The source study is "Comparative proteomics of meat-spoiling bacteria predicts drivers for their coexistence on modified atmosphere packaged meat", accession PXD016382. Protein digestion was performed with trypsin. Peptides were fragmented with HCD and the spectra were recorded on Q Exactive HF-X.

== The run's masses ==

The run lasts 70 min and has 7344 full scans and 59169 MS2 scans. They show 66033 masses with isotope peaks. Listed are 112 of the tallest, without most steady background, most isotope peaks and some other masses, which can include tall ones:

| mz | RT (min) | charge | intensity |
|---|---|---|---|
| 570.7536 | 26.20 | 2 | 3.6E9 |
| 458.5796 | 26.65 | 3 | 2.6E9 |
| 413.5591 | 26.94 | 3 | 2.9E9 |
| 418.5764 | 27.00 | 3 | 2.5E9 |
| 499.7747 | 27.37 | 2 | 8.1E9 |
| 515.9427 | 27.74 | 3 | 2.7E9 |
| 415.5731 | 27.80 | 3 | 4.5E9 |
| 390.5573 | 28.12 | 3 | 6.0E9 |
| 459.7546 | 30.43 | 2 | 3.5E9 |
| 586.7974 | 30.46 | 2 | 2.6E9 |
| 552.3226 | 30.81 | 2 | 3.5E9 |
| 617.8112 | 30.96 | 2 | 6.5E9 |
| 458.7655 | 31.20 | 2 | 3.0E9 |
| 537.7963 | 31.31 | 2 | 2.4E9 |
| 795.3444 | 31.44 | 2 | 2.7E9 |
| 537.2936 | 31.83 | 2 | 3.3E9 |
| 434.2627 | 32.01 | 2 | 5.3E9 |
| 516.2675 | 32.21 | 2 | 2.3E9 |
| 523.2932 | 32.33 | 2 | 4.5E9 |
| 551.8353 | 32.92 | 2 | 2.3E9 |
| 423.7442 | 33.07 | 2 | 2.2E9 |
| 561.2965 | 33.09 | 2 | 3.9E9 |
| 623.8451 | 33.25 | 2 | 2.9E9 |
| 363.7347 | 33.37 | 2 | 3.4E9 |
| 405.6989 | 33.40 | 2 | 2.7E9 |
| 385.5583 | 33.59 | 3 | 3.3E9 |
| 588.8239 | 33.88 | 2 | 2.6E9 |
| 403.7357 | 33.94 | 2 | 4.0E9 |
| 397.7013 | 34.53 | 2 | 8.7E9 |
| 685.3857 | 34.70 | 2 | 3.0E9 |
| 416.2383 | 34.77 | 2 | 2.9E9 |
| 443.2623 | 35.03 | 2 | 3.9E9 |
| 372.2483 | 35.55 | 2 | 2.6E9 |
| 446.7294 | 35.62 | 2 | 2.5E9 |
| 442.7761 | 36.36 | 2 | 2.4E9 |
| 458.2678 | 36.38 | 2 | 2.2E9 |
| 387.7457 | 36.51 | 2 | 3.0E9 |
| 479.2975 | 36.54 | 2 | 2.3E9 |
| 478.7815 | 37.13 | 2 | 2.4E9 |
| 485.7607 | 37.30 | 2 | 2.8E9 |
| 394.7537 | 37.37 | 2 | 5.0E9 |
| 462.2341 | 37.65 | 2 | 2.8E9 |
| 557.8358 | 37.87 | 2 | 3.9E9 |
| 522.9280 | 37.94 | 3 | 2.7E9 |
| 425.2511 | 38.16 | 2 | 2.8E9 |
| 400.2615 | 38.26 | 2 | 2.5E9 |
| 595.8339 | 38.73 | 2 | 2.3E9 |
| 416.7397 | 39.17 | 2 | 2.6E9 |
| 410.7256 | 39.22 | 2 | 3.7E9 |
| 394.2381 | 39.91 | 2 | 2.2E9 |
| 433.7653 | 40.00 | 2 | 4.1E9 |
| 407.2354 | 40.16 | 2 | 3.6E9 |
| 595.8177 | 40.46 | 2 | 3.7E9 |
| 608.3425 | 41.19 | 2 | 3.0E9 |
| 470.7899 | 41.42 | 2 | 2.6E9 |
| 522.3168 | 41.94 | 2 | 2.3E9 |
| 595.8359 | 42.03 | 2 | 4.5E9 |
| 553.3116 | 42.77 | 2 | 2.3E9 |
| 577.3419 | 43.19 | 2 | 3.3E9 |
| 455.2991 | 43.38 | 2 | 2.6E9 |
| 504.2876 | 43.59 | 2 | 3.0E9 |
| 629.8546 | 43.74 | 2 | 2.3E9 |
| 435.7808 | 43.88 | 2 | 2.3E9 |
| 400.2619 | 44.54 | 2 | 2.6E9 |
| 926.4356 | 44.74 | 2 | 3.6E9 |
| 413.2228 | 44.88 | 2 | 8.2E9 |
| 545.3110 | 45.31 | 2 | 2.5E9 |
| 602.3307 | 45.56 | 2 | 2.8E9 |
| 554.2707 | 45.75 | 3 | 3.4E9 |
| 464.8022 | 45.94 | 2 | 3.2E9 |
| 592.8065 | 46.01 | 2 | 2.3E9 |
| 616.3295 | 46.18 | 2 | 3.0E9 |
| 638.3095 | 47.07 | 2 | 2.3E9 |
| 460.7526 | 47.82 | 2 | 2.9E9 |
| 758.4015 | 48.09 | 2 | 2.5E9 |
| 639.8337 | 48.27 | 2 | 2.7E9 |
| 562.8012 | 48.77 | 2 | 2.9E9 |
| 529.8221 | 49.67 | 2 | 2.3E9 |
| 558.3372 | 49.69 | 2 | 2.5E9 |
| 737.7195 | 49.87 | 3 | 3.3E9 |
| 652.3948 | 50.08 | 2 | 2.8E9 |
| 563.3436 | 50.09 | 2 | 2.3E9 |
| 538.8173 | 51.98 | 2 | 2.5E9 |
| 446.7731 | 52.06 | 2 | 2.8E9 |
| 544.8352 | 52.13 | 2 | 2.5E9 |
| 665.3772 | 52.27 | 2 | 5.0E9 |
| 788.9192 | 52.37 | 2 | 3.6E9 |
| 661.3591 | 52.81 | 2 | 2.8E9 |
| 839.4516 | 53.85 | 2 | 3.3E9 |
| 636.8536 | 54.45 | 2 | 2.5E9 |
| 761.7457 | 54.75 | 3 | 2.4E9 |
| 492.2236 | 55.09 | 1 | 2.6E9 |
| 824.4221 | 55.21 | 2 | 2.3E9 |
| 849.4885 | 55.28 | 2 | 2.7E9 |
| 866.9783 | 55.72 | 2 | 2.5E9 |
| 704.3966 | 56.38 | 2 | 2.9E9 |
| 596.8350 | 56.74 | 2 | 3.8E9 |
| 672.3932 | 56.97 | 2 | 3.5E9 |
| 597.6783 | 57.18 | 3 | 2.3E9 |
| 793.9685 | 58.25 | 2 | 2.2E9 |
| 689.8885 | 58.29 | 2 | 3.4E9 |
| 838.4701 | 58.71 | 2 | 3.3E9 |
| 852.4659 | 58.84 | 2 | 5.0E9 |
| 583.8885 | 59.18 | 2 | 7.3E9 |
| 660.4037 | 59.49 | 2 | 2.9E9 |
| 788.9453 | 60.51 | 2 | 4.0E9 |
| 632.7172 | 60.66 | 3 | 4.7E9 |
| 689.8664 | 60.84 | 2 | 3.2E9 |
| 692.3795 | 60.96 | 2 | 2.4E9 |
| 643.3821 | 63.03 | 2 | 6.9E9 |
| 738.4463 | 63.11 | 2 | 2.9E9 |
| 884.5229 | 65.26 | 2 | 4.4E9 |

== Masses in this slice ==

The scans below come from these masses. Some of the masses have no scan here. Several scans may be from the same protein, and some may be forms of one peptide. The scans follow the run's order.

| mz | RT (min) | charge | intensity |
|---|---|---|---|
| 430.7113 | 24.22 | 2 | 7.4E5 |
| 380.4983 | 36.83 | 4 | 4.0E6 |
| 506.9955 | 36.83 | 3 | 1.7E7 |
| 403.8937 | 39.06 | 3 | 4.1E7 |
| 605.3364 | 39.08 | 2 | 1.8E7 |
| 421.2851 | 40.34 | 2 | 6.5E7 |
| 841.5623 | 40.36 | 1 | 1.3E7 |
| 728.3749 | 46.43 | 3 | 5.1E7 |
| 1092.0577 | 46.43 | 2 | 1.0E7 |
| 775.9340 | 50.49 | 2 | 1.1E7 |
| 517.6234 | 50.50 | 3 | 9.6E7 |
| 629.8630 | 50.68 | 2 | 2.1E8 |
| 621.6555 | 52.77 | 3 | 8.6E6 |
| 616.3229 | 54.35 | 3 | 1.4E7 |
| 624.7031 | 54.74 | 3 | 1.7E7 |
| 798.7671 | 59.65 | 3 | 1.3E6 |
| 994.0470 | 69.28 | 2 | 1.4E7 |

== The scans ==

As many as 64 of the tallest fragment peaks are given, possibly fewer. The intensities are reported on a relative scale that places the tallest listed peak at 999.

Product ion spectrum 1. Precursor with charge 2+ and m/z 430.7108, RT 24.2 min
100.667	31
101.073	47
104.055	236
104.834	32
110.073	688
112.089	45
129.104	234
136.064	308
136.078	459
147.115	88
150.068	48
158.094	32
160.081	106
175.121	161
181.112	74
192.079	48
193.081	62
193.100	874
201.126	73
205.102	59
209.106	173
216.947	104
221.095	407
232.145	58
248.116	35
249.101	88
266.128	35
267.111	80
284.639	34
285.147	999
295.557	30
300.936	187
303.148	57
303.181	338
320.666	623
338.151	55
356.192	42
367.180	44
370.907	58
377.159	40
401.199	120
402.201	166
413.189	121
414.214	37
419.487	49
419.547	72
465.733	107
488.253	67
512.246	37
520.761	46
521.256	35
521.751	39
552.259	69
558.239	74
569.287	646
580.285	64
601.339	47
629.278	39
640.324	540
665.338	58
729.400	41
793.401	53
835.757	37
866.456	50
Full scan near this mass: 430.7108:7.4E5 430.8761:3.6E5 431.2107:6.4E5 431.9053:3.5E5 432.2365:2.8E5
Fragment annotation: y5^2 (285.147), a2 (193.100), Imm-H (110.073), y5 (569.287), y6^2 (320.666), y6 (640.324), Imm-Y (136.078), b2 (221.095), y3 (303.181), int. AH (209.106), y7^2 (402.201), y1 (175.121), int. HE-18 (249.101), int. HE (267.111), int. AH-28 (181.112), b5 (558.239), y5-17 (552.259), y2 (232.145), int. AHE (338.151), Imm-R-17 (112.089), b6 (629.278), y4-18 (414.214), y1-17 (158.094)
Hits:
1. GYAHEAGR	99%

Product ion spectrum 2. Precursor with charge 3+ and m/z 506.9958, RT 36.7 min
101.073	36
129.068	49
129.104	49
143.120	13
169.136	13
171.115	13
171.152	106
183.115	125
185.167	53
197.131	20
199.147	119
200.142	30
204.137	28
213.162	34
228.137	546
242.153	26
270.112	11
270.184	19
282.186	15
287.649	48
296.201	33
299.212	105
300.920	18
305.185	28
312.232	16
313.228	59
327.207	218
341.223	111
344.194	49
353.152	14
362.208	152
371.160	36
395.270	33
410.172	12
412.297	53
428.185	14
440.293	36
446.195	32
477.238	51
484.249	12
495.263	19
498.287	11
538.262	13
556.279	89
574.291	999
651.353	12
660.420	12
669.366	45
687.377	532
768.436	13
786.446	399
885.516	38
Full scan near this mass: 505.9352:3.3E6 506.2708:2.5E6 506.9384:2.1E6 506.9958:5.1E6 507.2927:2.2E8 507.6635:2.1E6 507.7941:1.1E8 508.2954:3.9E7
Fragment annotation: b2-17 (183.115), y1-18 (129.104), b2 (200.142), y2 (204.137), b6-17^2 (282.186), y13^2 (660.420)
Hits:
1. AKPVIAIVGRPNVGK	60%
2. anything else	40%

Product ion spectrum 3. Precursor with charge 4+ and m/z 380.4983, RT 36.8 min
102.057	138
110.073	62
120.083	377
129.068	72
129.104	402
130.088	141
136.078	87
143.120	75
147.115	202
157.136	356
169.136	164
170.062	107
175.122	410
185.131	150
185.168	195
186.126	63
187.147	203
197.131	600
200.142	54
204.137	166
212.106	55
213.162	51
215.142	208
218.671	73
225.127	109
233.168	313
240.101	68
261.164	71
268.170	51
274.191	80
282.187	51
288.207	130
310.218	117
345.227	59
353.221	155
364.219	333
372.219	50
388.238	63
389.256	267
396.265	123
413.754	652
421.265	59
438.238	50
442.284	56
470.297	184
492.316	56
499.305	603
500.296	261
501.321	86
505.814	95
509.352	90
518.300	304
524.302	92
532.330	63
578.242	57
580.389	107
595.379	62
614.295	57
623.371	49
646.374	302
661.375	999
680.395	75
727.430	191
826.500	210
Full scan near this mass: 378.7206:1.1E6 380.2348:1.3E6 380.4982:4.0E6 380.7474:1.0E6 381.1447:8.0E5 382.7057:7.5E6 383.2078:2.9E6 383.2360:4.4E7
Fragment annotation: y8^2 (413.754), y1-18 (129.104), y7^2 (364.219), y8 (826.500), y1 (147.115), y7 (727.430), y9^2 (470.297), y2 (204.137), y1-17 (130.088), b4 (396.265), int. PVI (310.218), b6 (580.389), y10^2 (505.814), b5 (509.352), y2-18 (186.126), b2 (200.142), b6-17^2 (282.187)
Hits:
1. AKPVIAIVGRPNVGK	99%
Likely also present: IFGPVAR (2+, m/z 380.23): y1 (175.122), b2 (261.164), y3 (345.227), y4 (442.284), y5 (499.305), y6 (646.374)

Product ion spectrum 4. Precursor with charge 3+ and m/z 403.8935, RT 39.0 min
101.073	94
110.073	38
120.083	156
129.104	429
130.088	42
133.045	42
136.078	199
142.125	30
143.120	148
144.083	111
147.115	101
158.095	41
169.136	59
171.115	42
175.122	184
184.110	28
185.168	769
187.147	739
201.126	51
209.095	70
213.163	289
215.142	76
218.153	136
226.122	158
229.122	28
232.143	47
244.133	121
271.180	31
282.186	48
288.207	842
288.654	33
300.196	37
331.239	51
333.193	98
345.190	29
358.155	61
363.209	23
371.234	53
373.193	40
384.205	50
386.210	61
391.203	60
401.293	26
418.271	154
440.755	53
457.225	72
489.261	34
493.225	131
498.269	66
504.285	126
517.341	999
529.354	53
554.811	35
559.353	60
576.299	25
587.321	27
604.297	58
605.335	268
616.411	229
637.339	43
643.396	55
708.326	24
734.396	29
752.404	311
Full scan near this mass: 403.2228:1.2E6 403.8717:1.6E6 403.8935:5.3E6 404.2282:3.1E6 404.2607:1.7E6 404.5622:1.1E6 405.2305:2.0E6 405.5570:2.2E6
Fragment annotation: y2 (288.207), a2 (187.147), y6 (752.404), b5 (605.335), y1 (175.122), Imm-F (120.083), y4 (504.285), y4-17^2 (244.133), b2 (215.142), y8^2 (498.269), y3-17 (386.210), int. DKF (391.203), y7^2 (440.755), y1-17 (158.095), y9^2 (554.811), y8-18^2 (489.261), y2-17 (271.180), y6-18 (734.396), b5-18 (587.321)
Hits:
1. TLDKFTTDIR	99%

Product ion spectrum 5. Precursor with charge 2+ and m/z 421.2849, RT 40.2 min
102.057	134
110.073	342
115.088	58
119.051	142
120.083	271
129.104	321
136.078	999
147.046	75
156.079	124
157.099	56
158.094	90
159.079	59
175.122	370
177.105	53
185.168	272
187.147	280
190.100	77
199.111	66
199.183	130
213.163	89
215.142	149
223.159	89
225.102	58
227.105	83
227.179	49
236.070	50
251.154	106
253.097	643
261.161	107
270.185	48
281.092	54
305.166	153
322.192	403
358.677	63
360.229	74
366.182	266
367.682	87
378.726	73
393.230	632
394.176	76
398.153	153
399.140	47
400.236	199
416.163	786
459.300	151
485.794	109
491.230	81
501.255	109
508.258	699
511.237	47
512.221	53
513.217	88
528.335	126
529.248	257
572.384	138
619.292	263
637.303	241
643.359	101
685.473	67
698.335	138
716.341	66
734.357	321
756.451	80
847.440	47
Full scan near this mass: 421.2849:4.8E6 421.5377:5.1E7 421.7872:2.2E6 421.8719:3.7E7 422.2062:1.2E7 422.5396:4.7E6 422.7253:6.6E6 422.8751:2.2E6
Fragment annotation: a2 (129.104), y4 (459.300), y5 (572.384), y2 (261.161), y3 (360.229), y6 (685.473), b2 (157.099), b3 (270.185)
Hits:
1. GVIIVVNK	90%
Likely also present: YDHLPEDAFR (3+, m/z 421.54): y1 (175.122), y2 (322.192), y3 (393.230), b3 (416.163), y4 (508.258), b4 (529.248), y5 (637.303), y6 (734.357), y7 (847.440)

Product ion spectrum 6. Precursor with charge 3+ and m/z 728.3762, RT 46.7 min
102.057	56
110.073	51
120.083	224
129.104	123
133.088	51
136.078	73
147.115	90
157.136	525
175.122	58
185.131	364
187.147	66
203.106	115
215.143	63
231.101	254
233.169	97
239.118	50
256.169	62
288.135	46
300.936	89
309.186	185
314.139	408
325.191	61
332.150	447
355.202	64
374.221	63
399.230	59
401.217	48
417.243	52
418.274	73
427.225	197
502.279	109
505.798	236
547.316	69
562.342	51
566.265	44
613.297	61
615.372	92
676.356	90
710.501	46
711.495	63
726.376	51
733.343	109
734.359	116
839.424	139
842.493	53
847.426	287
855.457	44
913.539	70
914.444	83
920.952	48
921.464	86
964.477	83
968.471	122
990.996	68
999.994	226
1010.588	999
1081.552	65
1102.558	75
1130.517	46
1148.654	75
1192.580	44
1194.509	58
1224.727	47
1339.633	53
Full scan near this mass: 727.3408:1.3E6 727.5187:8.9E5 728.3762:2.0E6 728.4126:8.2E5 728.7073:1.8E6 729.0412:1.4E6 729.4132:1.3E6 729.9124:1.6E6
Fragment annotation: a2 (157.136), b2 (185.131), y14^2 (847.426), y17^2 (999.994), Imm-F (120.083), y7 (839.424), y1-18 (129.104), y8 (968.471), y1 (147.115), y6 (676.356), y16^2 (964.477), b10 (1102.558), y4 (418.274), Imm-Y (136.078), y5 (547.316), y17-18^2 (990.996), y9 (1081.552), int. PEK (355.202), b3 (256.169), b4-18 (325.191), Imm-E (102.057), y11 (1339.633), int. PEKEEI (726.376), y15^2 (920.952), y10-18 (1192.580)
Hits:
1. AIASFPEKEEIEYEEGTIK	99%

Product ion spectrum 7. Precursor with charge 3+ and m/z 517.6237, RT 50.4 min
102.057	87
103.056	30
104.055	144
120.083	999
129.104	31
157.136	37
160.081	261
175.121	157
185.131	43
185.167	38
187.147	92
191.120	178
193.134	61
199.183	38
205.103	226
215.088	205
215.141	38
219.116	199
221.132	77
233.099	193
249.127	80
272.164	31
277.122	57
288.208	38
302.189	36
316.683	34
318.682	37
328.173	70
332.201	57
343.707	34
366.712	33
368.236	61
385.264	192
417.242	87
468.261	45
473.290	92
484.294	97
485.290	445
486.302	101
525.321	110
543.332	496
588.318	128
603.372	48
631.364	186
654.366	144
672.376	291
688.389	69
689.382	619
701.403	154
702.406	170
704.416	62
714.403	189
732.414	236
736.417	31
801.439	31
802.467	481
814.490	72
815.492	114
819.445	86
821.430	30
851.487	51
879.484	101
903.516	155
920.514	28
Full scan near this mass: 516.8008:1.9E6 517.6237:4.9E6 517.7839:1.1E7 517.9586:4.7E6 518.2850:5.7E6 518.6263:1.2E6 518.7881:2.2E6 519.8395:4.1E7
Fragment annotation: Imm-F (120.083), y5 (543.332), y6 (672.376), b6 (732.414), y3 (385.264), b6-18 (714.403), b5 (631.364), y1 (175.121), y6-18 (654.366), y5-18 (525.321), b7 (879.484), b4 (484.294), Imm-E (102.057), y7 (819.445), a6 (704.416), y3^2 (193.134), y3-17 (368.236), a7 (851.487), a5 (603.372), y2 (288.208), b6^2 (366.712), y7-18 (801.439)
Hits:
1. IRDVFTFEGTPIR	99%
Likely also present: MTLGFPNVR (2+, m/z 517.78): b2 (233.099), y4 (485.290), y6 (689.382), y7 (802.467), y8 (903.516)

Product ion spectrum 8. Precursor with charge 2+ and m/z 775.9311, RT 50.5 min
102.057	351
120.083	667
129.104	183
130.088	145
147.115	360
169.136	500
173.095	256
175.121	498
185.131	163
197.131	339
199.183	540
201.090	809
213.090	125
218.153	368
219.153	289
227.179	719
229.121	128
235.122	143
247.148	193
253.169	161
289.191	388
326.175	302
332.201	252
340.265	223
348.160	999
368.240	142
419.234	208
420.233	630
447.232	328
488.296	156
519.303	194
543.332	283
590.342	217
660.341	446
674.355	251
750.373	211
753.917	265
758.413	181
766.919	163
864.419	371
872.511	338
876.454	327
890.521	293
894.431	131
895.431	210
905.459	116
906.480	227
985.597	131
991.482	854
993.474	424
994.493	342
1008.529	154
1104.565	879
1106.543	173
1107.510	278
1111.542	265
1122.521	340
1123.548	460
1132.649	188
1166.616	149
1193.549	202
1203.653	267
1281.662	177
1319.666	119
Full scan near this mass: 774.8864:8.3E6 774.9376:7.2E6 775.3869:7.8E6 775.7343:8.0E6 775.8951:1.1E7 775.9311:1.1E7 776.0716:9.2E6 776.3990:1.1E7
Fragment annotation: Imm-F (120.083), y1 (175.121), Imm-E (102.057), y5 (543.332), y11 (1281.662), prec-18^2 (766.919), b2-17 (253.169), b8 (1008.529)
Hits:
1. IRDVFTFEGTPIR	90%
Likely also present: AEFVIDTTGEALER (2+, m/z 775.90): b2 (201.090), b3 (348.160), b4 (447.232), y6 (674.355), y8 (876.454), y9 (991.482), y10 (1104.565)

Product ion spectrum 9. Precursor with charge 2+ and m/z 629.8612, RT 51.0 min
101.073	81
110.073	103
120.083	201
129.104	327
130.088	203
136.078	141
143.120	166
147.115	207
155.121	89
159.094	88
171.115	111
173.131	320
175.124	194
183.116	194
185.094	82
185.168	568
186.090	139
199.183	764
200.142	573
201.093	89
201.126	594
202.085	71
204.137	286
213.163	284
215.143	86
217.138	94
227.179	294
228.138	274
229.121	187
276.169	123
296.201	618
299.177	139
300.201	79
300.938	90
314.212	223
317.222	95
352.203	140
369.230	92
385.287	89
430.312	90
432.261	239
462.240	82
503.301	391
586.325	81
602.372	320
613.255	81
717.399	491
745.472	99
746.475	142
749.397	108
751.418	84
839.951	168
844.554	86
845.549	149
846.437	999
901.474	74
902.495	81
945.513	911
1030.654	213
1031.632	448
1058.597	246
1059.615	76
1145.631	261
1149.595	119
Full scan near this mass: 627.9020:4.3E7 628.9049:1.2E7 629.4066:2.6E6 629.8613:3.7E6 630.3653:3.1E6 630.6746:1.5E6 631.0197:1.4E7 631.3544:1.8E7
Fragment annotation: y8 (846.437), y9 (945.513), b3-18 (296.201), b2 (201.126), int. IV-28 (185.168), y7 (717.399), y5 (503.301), y6 (602.372), a2 (173.131), int. IV (213.163), int. VAG (228.138), y11 (1145.631), y10 (1058.597), y4 (432.261), b3 (314.212), b2-18 (183.116), y1 (175.124), int. VE (229.121), int. VA-28 (143.120), y2 (276.169), int. VA (171.115)
Hits:
1. ISIVEDVAGVTR	99%

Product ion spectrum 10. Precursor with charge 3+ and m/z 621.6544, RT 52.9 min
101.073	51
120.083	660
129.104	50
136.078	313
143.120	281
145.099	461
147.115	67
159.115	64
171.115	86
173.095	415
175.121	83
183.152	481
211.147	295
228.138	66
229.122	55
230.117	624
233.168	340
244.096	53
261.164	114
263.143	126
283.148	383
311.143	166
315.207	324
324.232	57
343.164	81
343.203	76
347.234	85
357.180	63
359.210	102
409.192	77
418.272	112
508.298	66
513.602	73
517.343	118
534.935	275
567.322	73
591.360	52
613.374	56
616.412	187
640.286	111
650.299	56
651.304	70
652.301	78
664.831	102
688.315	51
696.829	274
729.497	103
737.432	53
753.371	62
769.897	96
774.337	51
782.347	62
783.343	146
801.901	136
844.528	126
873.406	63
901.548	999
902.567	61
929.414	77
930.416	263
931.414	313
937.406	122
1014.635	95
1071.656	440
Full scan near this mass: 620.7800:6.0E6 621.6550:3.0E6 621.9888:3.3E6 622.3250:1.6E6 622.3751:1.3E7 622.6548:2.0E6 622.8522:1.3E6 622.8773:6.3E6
Fragment annotation: Imm-F (120.083), a2 (233.168), Imm-Y (136.078), y13^3 (534.935), y11^2 (696.829), y13^2 (801.901), y7 (937.406), b2 (261.164), y10^2 (640.286), y11-64^2 (664.831), y13-64^2 (769.897), y1 (175.121), int. NEV (343.164), y3 (409.192), int. PIINE (567.322), int. INE (357.180), y7-64 (873.406), y12^2 (753.371), int. PII (324.232), y11-17^2 (688.315), y6 (774.337)
Hits:
1. LFPIINEVYNNHSM[+15.9949]R	99%
Likely also present: TAGIGDIVVATVK (2+, m/z 622.38): y1 (147.115), b2 (173.095), b3 (230.117), b4 (343.203), y3 (347.234), y4 (418.272), y5 (517.343), y6 (616.412), y7 (729.497), y8 (844.528), y9 (901.548), y10 (1014.635), y11 (1071.656)

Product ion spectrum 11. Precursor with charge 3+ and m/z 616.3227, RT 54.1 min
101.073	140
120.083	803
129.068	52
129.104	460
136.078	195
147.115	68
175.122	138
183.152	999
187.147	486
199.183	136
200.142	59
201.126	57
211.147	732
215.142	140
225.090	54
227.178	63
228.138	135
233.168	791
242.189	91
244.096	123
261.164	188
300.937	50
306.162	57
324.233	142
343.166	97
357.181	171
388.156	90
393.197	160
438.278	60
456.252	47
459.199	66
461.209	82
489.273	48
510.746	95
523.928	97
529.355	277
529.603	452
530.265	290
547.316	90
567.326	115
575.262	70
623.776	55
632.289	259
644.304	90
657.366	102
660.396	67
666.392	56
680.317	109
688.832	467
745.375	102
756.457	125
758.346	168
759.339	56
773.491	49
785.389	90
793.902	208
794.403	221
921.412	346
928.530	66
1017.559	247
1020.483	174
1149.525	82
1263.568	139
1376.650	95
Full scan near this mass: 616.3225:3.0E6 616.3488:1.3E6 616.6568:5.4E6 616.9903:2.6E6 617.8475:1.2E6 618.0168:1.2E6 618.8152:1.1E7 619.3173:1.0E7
Compared with scan 10, the neutral mass is about 16.00 Da lighter. Shared peaks include scan 10's b2 and y1. Moved by the same mass, divided by the ion's charge: that scan's y3 to 393.197, y6 to 758.346, y7 to 921.412, y10^2 to 632.289, y11^2 to 688.832.
Fragment annotation: int. PI-28 (183.152), Imm-F (120.083), a2 (233.168), int. PI (211.147), y11^2 (688.832), y13^3 (529.603), y7 (921.412), y10^2 (632.289), y13^2 13C (794.403), y13^2 (793.902), Imm-Y (136.078), b2 (261.164), y8 (1020.483), int. INE (357.181), y6 (758.346), y3 (393.197), int. PII (324.233), y10 (1263.568), y1 (175.122), int. II-28 (199.183), int. IN (228.138), int. NE (244.096), y11-17^2 (680.317), y12^2 (745.375), int. NEV (343.166), y11 (1376.650), y8^2 (510.746), y5 (644.304), y13-17^2 (785.389), y7^2 (461.209), y9 (1149.525), y9^2 (575.262), int. II (227.178), int. PIIN (438.278), int. IN-28 (200.142), y2 (306.162), int. PIINEV (666.392), y10-17^2 (623.776), int. INEV (456.252)
Hits:
1. LFPIINEVYNNHSMR	99%

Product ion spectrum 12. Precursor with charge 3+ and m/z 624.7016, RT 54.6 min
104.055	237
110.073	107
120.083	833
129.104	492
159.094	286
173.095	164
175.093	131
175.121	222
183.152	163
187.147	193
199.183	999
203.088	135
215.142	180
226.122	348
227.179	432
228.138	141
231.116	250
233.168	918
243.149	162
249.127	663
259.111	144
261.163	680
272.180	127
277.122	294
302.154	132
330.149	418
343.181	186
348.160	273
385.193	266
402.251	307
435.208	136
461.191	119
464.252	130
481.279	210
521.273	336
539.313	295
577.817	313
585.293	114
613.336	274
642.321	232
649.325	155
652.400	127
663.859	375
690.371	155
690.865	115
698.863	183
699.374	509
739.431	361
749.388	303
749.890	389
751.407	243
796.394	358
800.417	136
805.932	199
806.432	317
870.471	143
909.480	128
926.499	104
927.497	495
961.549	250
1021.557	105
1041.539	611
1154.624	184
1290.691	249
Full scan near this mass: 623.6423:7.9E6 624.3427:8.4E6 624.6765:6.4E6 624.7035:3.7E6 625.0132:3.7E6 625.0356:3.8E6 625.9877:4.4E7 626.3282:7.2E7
Fragment annotation: a2 (199.183), Imm-F (120.083), y2 (261.163), y1-18 (129.104), b2 (227.179), y8 (961.549), y11 (1290.691), y6 (751.407), Imm-M (104.055), y8^2 (481.279), y2-18 (243.149)
Hits:
1. LIINKPTMPIEFTLNK	90%

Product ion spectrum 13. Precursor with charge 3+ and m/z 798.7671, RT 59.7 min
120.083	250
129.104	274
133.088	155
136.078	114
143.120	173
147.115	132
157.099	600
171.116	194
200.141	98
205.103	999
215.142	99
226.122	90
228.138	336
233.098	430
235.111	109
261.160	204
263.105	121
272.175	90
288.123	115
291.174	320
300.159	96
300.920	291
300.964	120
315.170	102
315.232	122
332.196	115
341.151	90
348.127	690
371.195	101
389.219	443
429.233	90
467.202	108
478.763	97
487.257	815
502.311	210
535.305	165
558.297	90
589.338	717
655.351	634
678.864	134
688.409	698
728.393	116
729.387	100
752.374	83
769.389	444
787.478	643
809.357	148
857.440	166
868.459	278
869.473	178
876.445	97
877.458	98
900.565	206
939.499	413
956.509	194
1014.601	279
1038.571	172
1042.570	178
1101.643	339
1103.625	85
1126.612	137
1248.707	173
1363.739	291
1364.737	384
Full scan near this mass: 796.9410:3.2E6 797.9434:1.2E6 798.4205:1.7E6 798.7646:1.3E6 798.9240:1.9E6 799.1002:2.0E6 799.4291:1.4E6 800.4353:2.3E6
Fragment annotation: y4 (487.257), y6 (655.351), y7 (769.389), y9 (939.499), b2 (228.138), y8 (868.459), y1-18 (129.104), b9 (956.509), y10 (1038.571), b8 (857.440), y1 (147.115), b7 (728.393), int. TDA (288.123), b3 (315.170), a2 (200.141), y5 (558.297), int. PQD (341.151), y7-17 (752.374)
Hits:
1. VQSSVLNEVITDAVAVNPAPQDK	99%
Likely also present: TMDFSNLVVSLGANK (2+, m/z 798.42): b2 (233.098), y2 (261.160), y3 (332.196), b3 (348.127), y4 (389.219), y6 (589.338), y7 (688.409), y8 (787.478), b7 (809.357), y9 (900.565), y10 (1014.601), y11 (1101.643), y12 (1248.707), y13 (1363.739)

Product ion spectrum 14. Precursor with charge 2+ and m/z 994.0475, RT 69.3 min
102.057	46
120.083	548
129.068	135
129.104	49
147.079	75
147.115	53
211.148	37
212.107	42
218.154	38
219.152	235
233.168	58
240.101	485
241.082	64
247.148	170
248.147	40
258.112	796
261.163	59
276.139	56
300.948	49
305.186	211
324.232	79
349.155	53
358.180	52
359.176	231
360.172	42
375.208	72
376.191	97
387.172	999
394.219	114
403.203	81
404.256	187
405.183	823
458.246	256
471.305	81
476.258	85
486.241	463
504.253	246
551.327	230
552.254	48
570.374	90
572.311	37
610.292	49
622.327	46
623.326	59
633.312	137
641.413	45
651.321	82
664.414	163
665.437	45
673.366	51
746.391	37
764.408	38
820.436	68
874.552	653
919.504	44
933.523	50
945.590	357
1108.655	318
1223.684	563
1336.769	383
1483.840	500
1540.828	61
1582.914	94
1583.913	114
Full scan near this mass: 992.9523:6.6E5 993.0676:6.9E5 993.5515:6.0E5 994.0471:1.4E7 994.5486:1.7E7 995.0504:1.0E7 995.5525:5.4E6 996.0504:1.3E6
Fragment annotation: b3-18 (387.172), b3 (405.183), b2 (258.112), y8 (874.552), y11 (1223.684), Imm-F (120.083), y13 (1483.840), b2-18 (240.101), b4-18 (486.241), y12 (1336.769), y9 (945.590), y10 (1108.655), b4 (504.253), int. FV-28 (219.152), y5 (551.327), y3 (305.186), y4 (404.256), int. FV (247.148), y6 (664.414), b5-18 (633.312), int. FVF (394.219), y14 13C (1583.913), int. FLD (376.191), y14 (1582.914), int. PILFV (570.374), a4 (476.258), b5 (651.321), int. PILF (471.305), int. PIL (324.232), int. QFV (375.208), b2-17 (241.082), a5 (623.326), int. FL (261.163), int. FL-28 (233.168), int. QF (276.139), y1 (147.115), y1-18 (129.104), a1 (102.057), y2 (218.154), b6 (764.408), int. PI (211.148), b6-18 (746.391)
Hits:
1. EQFVFLDYAPILFVSAK	99%

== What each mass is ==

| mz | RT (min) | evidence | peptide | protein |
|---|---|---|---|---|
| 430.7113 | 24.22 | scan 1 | GYAHEAGR | der |
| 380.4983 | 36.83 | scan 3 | AKPVIAIVGRPNVGK | der |
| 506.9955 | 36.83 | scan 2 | AKPVIAIVGRPNVGK (uncertain) | der, if the peptide is right |
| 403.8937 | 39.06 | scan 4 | TLDKFTTDIR | der |
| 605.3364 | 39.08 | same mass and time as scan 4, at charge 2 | TLDKFTTDIR | der |
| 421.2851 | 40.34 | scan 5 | GVIIVVNK | der |
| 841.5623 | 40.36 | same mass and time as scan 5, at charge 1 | GVIIVVNK | der |
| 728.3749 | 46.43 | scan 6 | AIASFPEKEEIEYEEGTIK | der |
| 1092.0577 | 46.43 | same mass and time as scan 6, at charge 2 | AIASFPEKEEIEYEEGTIK | der |
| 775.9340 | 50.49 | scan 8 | IRDVFTFEGTPIR | der |
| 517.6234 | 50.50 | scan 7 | IRDVFTFEGTPIR | der |
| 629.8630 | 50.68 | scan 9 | ISIVEDVAGVTR | der |
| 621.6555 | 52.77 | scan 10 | LFPIINEVYNNHSM[+15.9949]R | der |
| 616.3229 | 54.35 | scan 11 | LFPIINEVYNNHSMR | der |
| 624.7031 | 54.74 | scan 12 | LIINKPTMPIEFTLNK | DUF4318 domain-containing protein (A0A1D2LP85) |
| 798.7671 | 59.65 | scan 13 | VQSSVLNEVITDAVAVNPAPQDK | der |
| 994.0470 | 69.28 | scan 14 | EQFVFLDYAPILFVSAK | der |

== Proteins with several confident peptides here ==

- Scans 1, 3, 4, 5, 6, 7, 8, 9, 10, 11, 13 and 14: 10 peptides of GTPase Der (der, A0A1D2JX04). These scans cover residues 2-16, 28-39, 159-177, 280-295, 305-331, 339-376 and 417-429 of its 436 residues. Scan 2 may belong here too.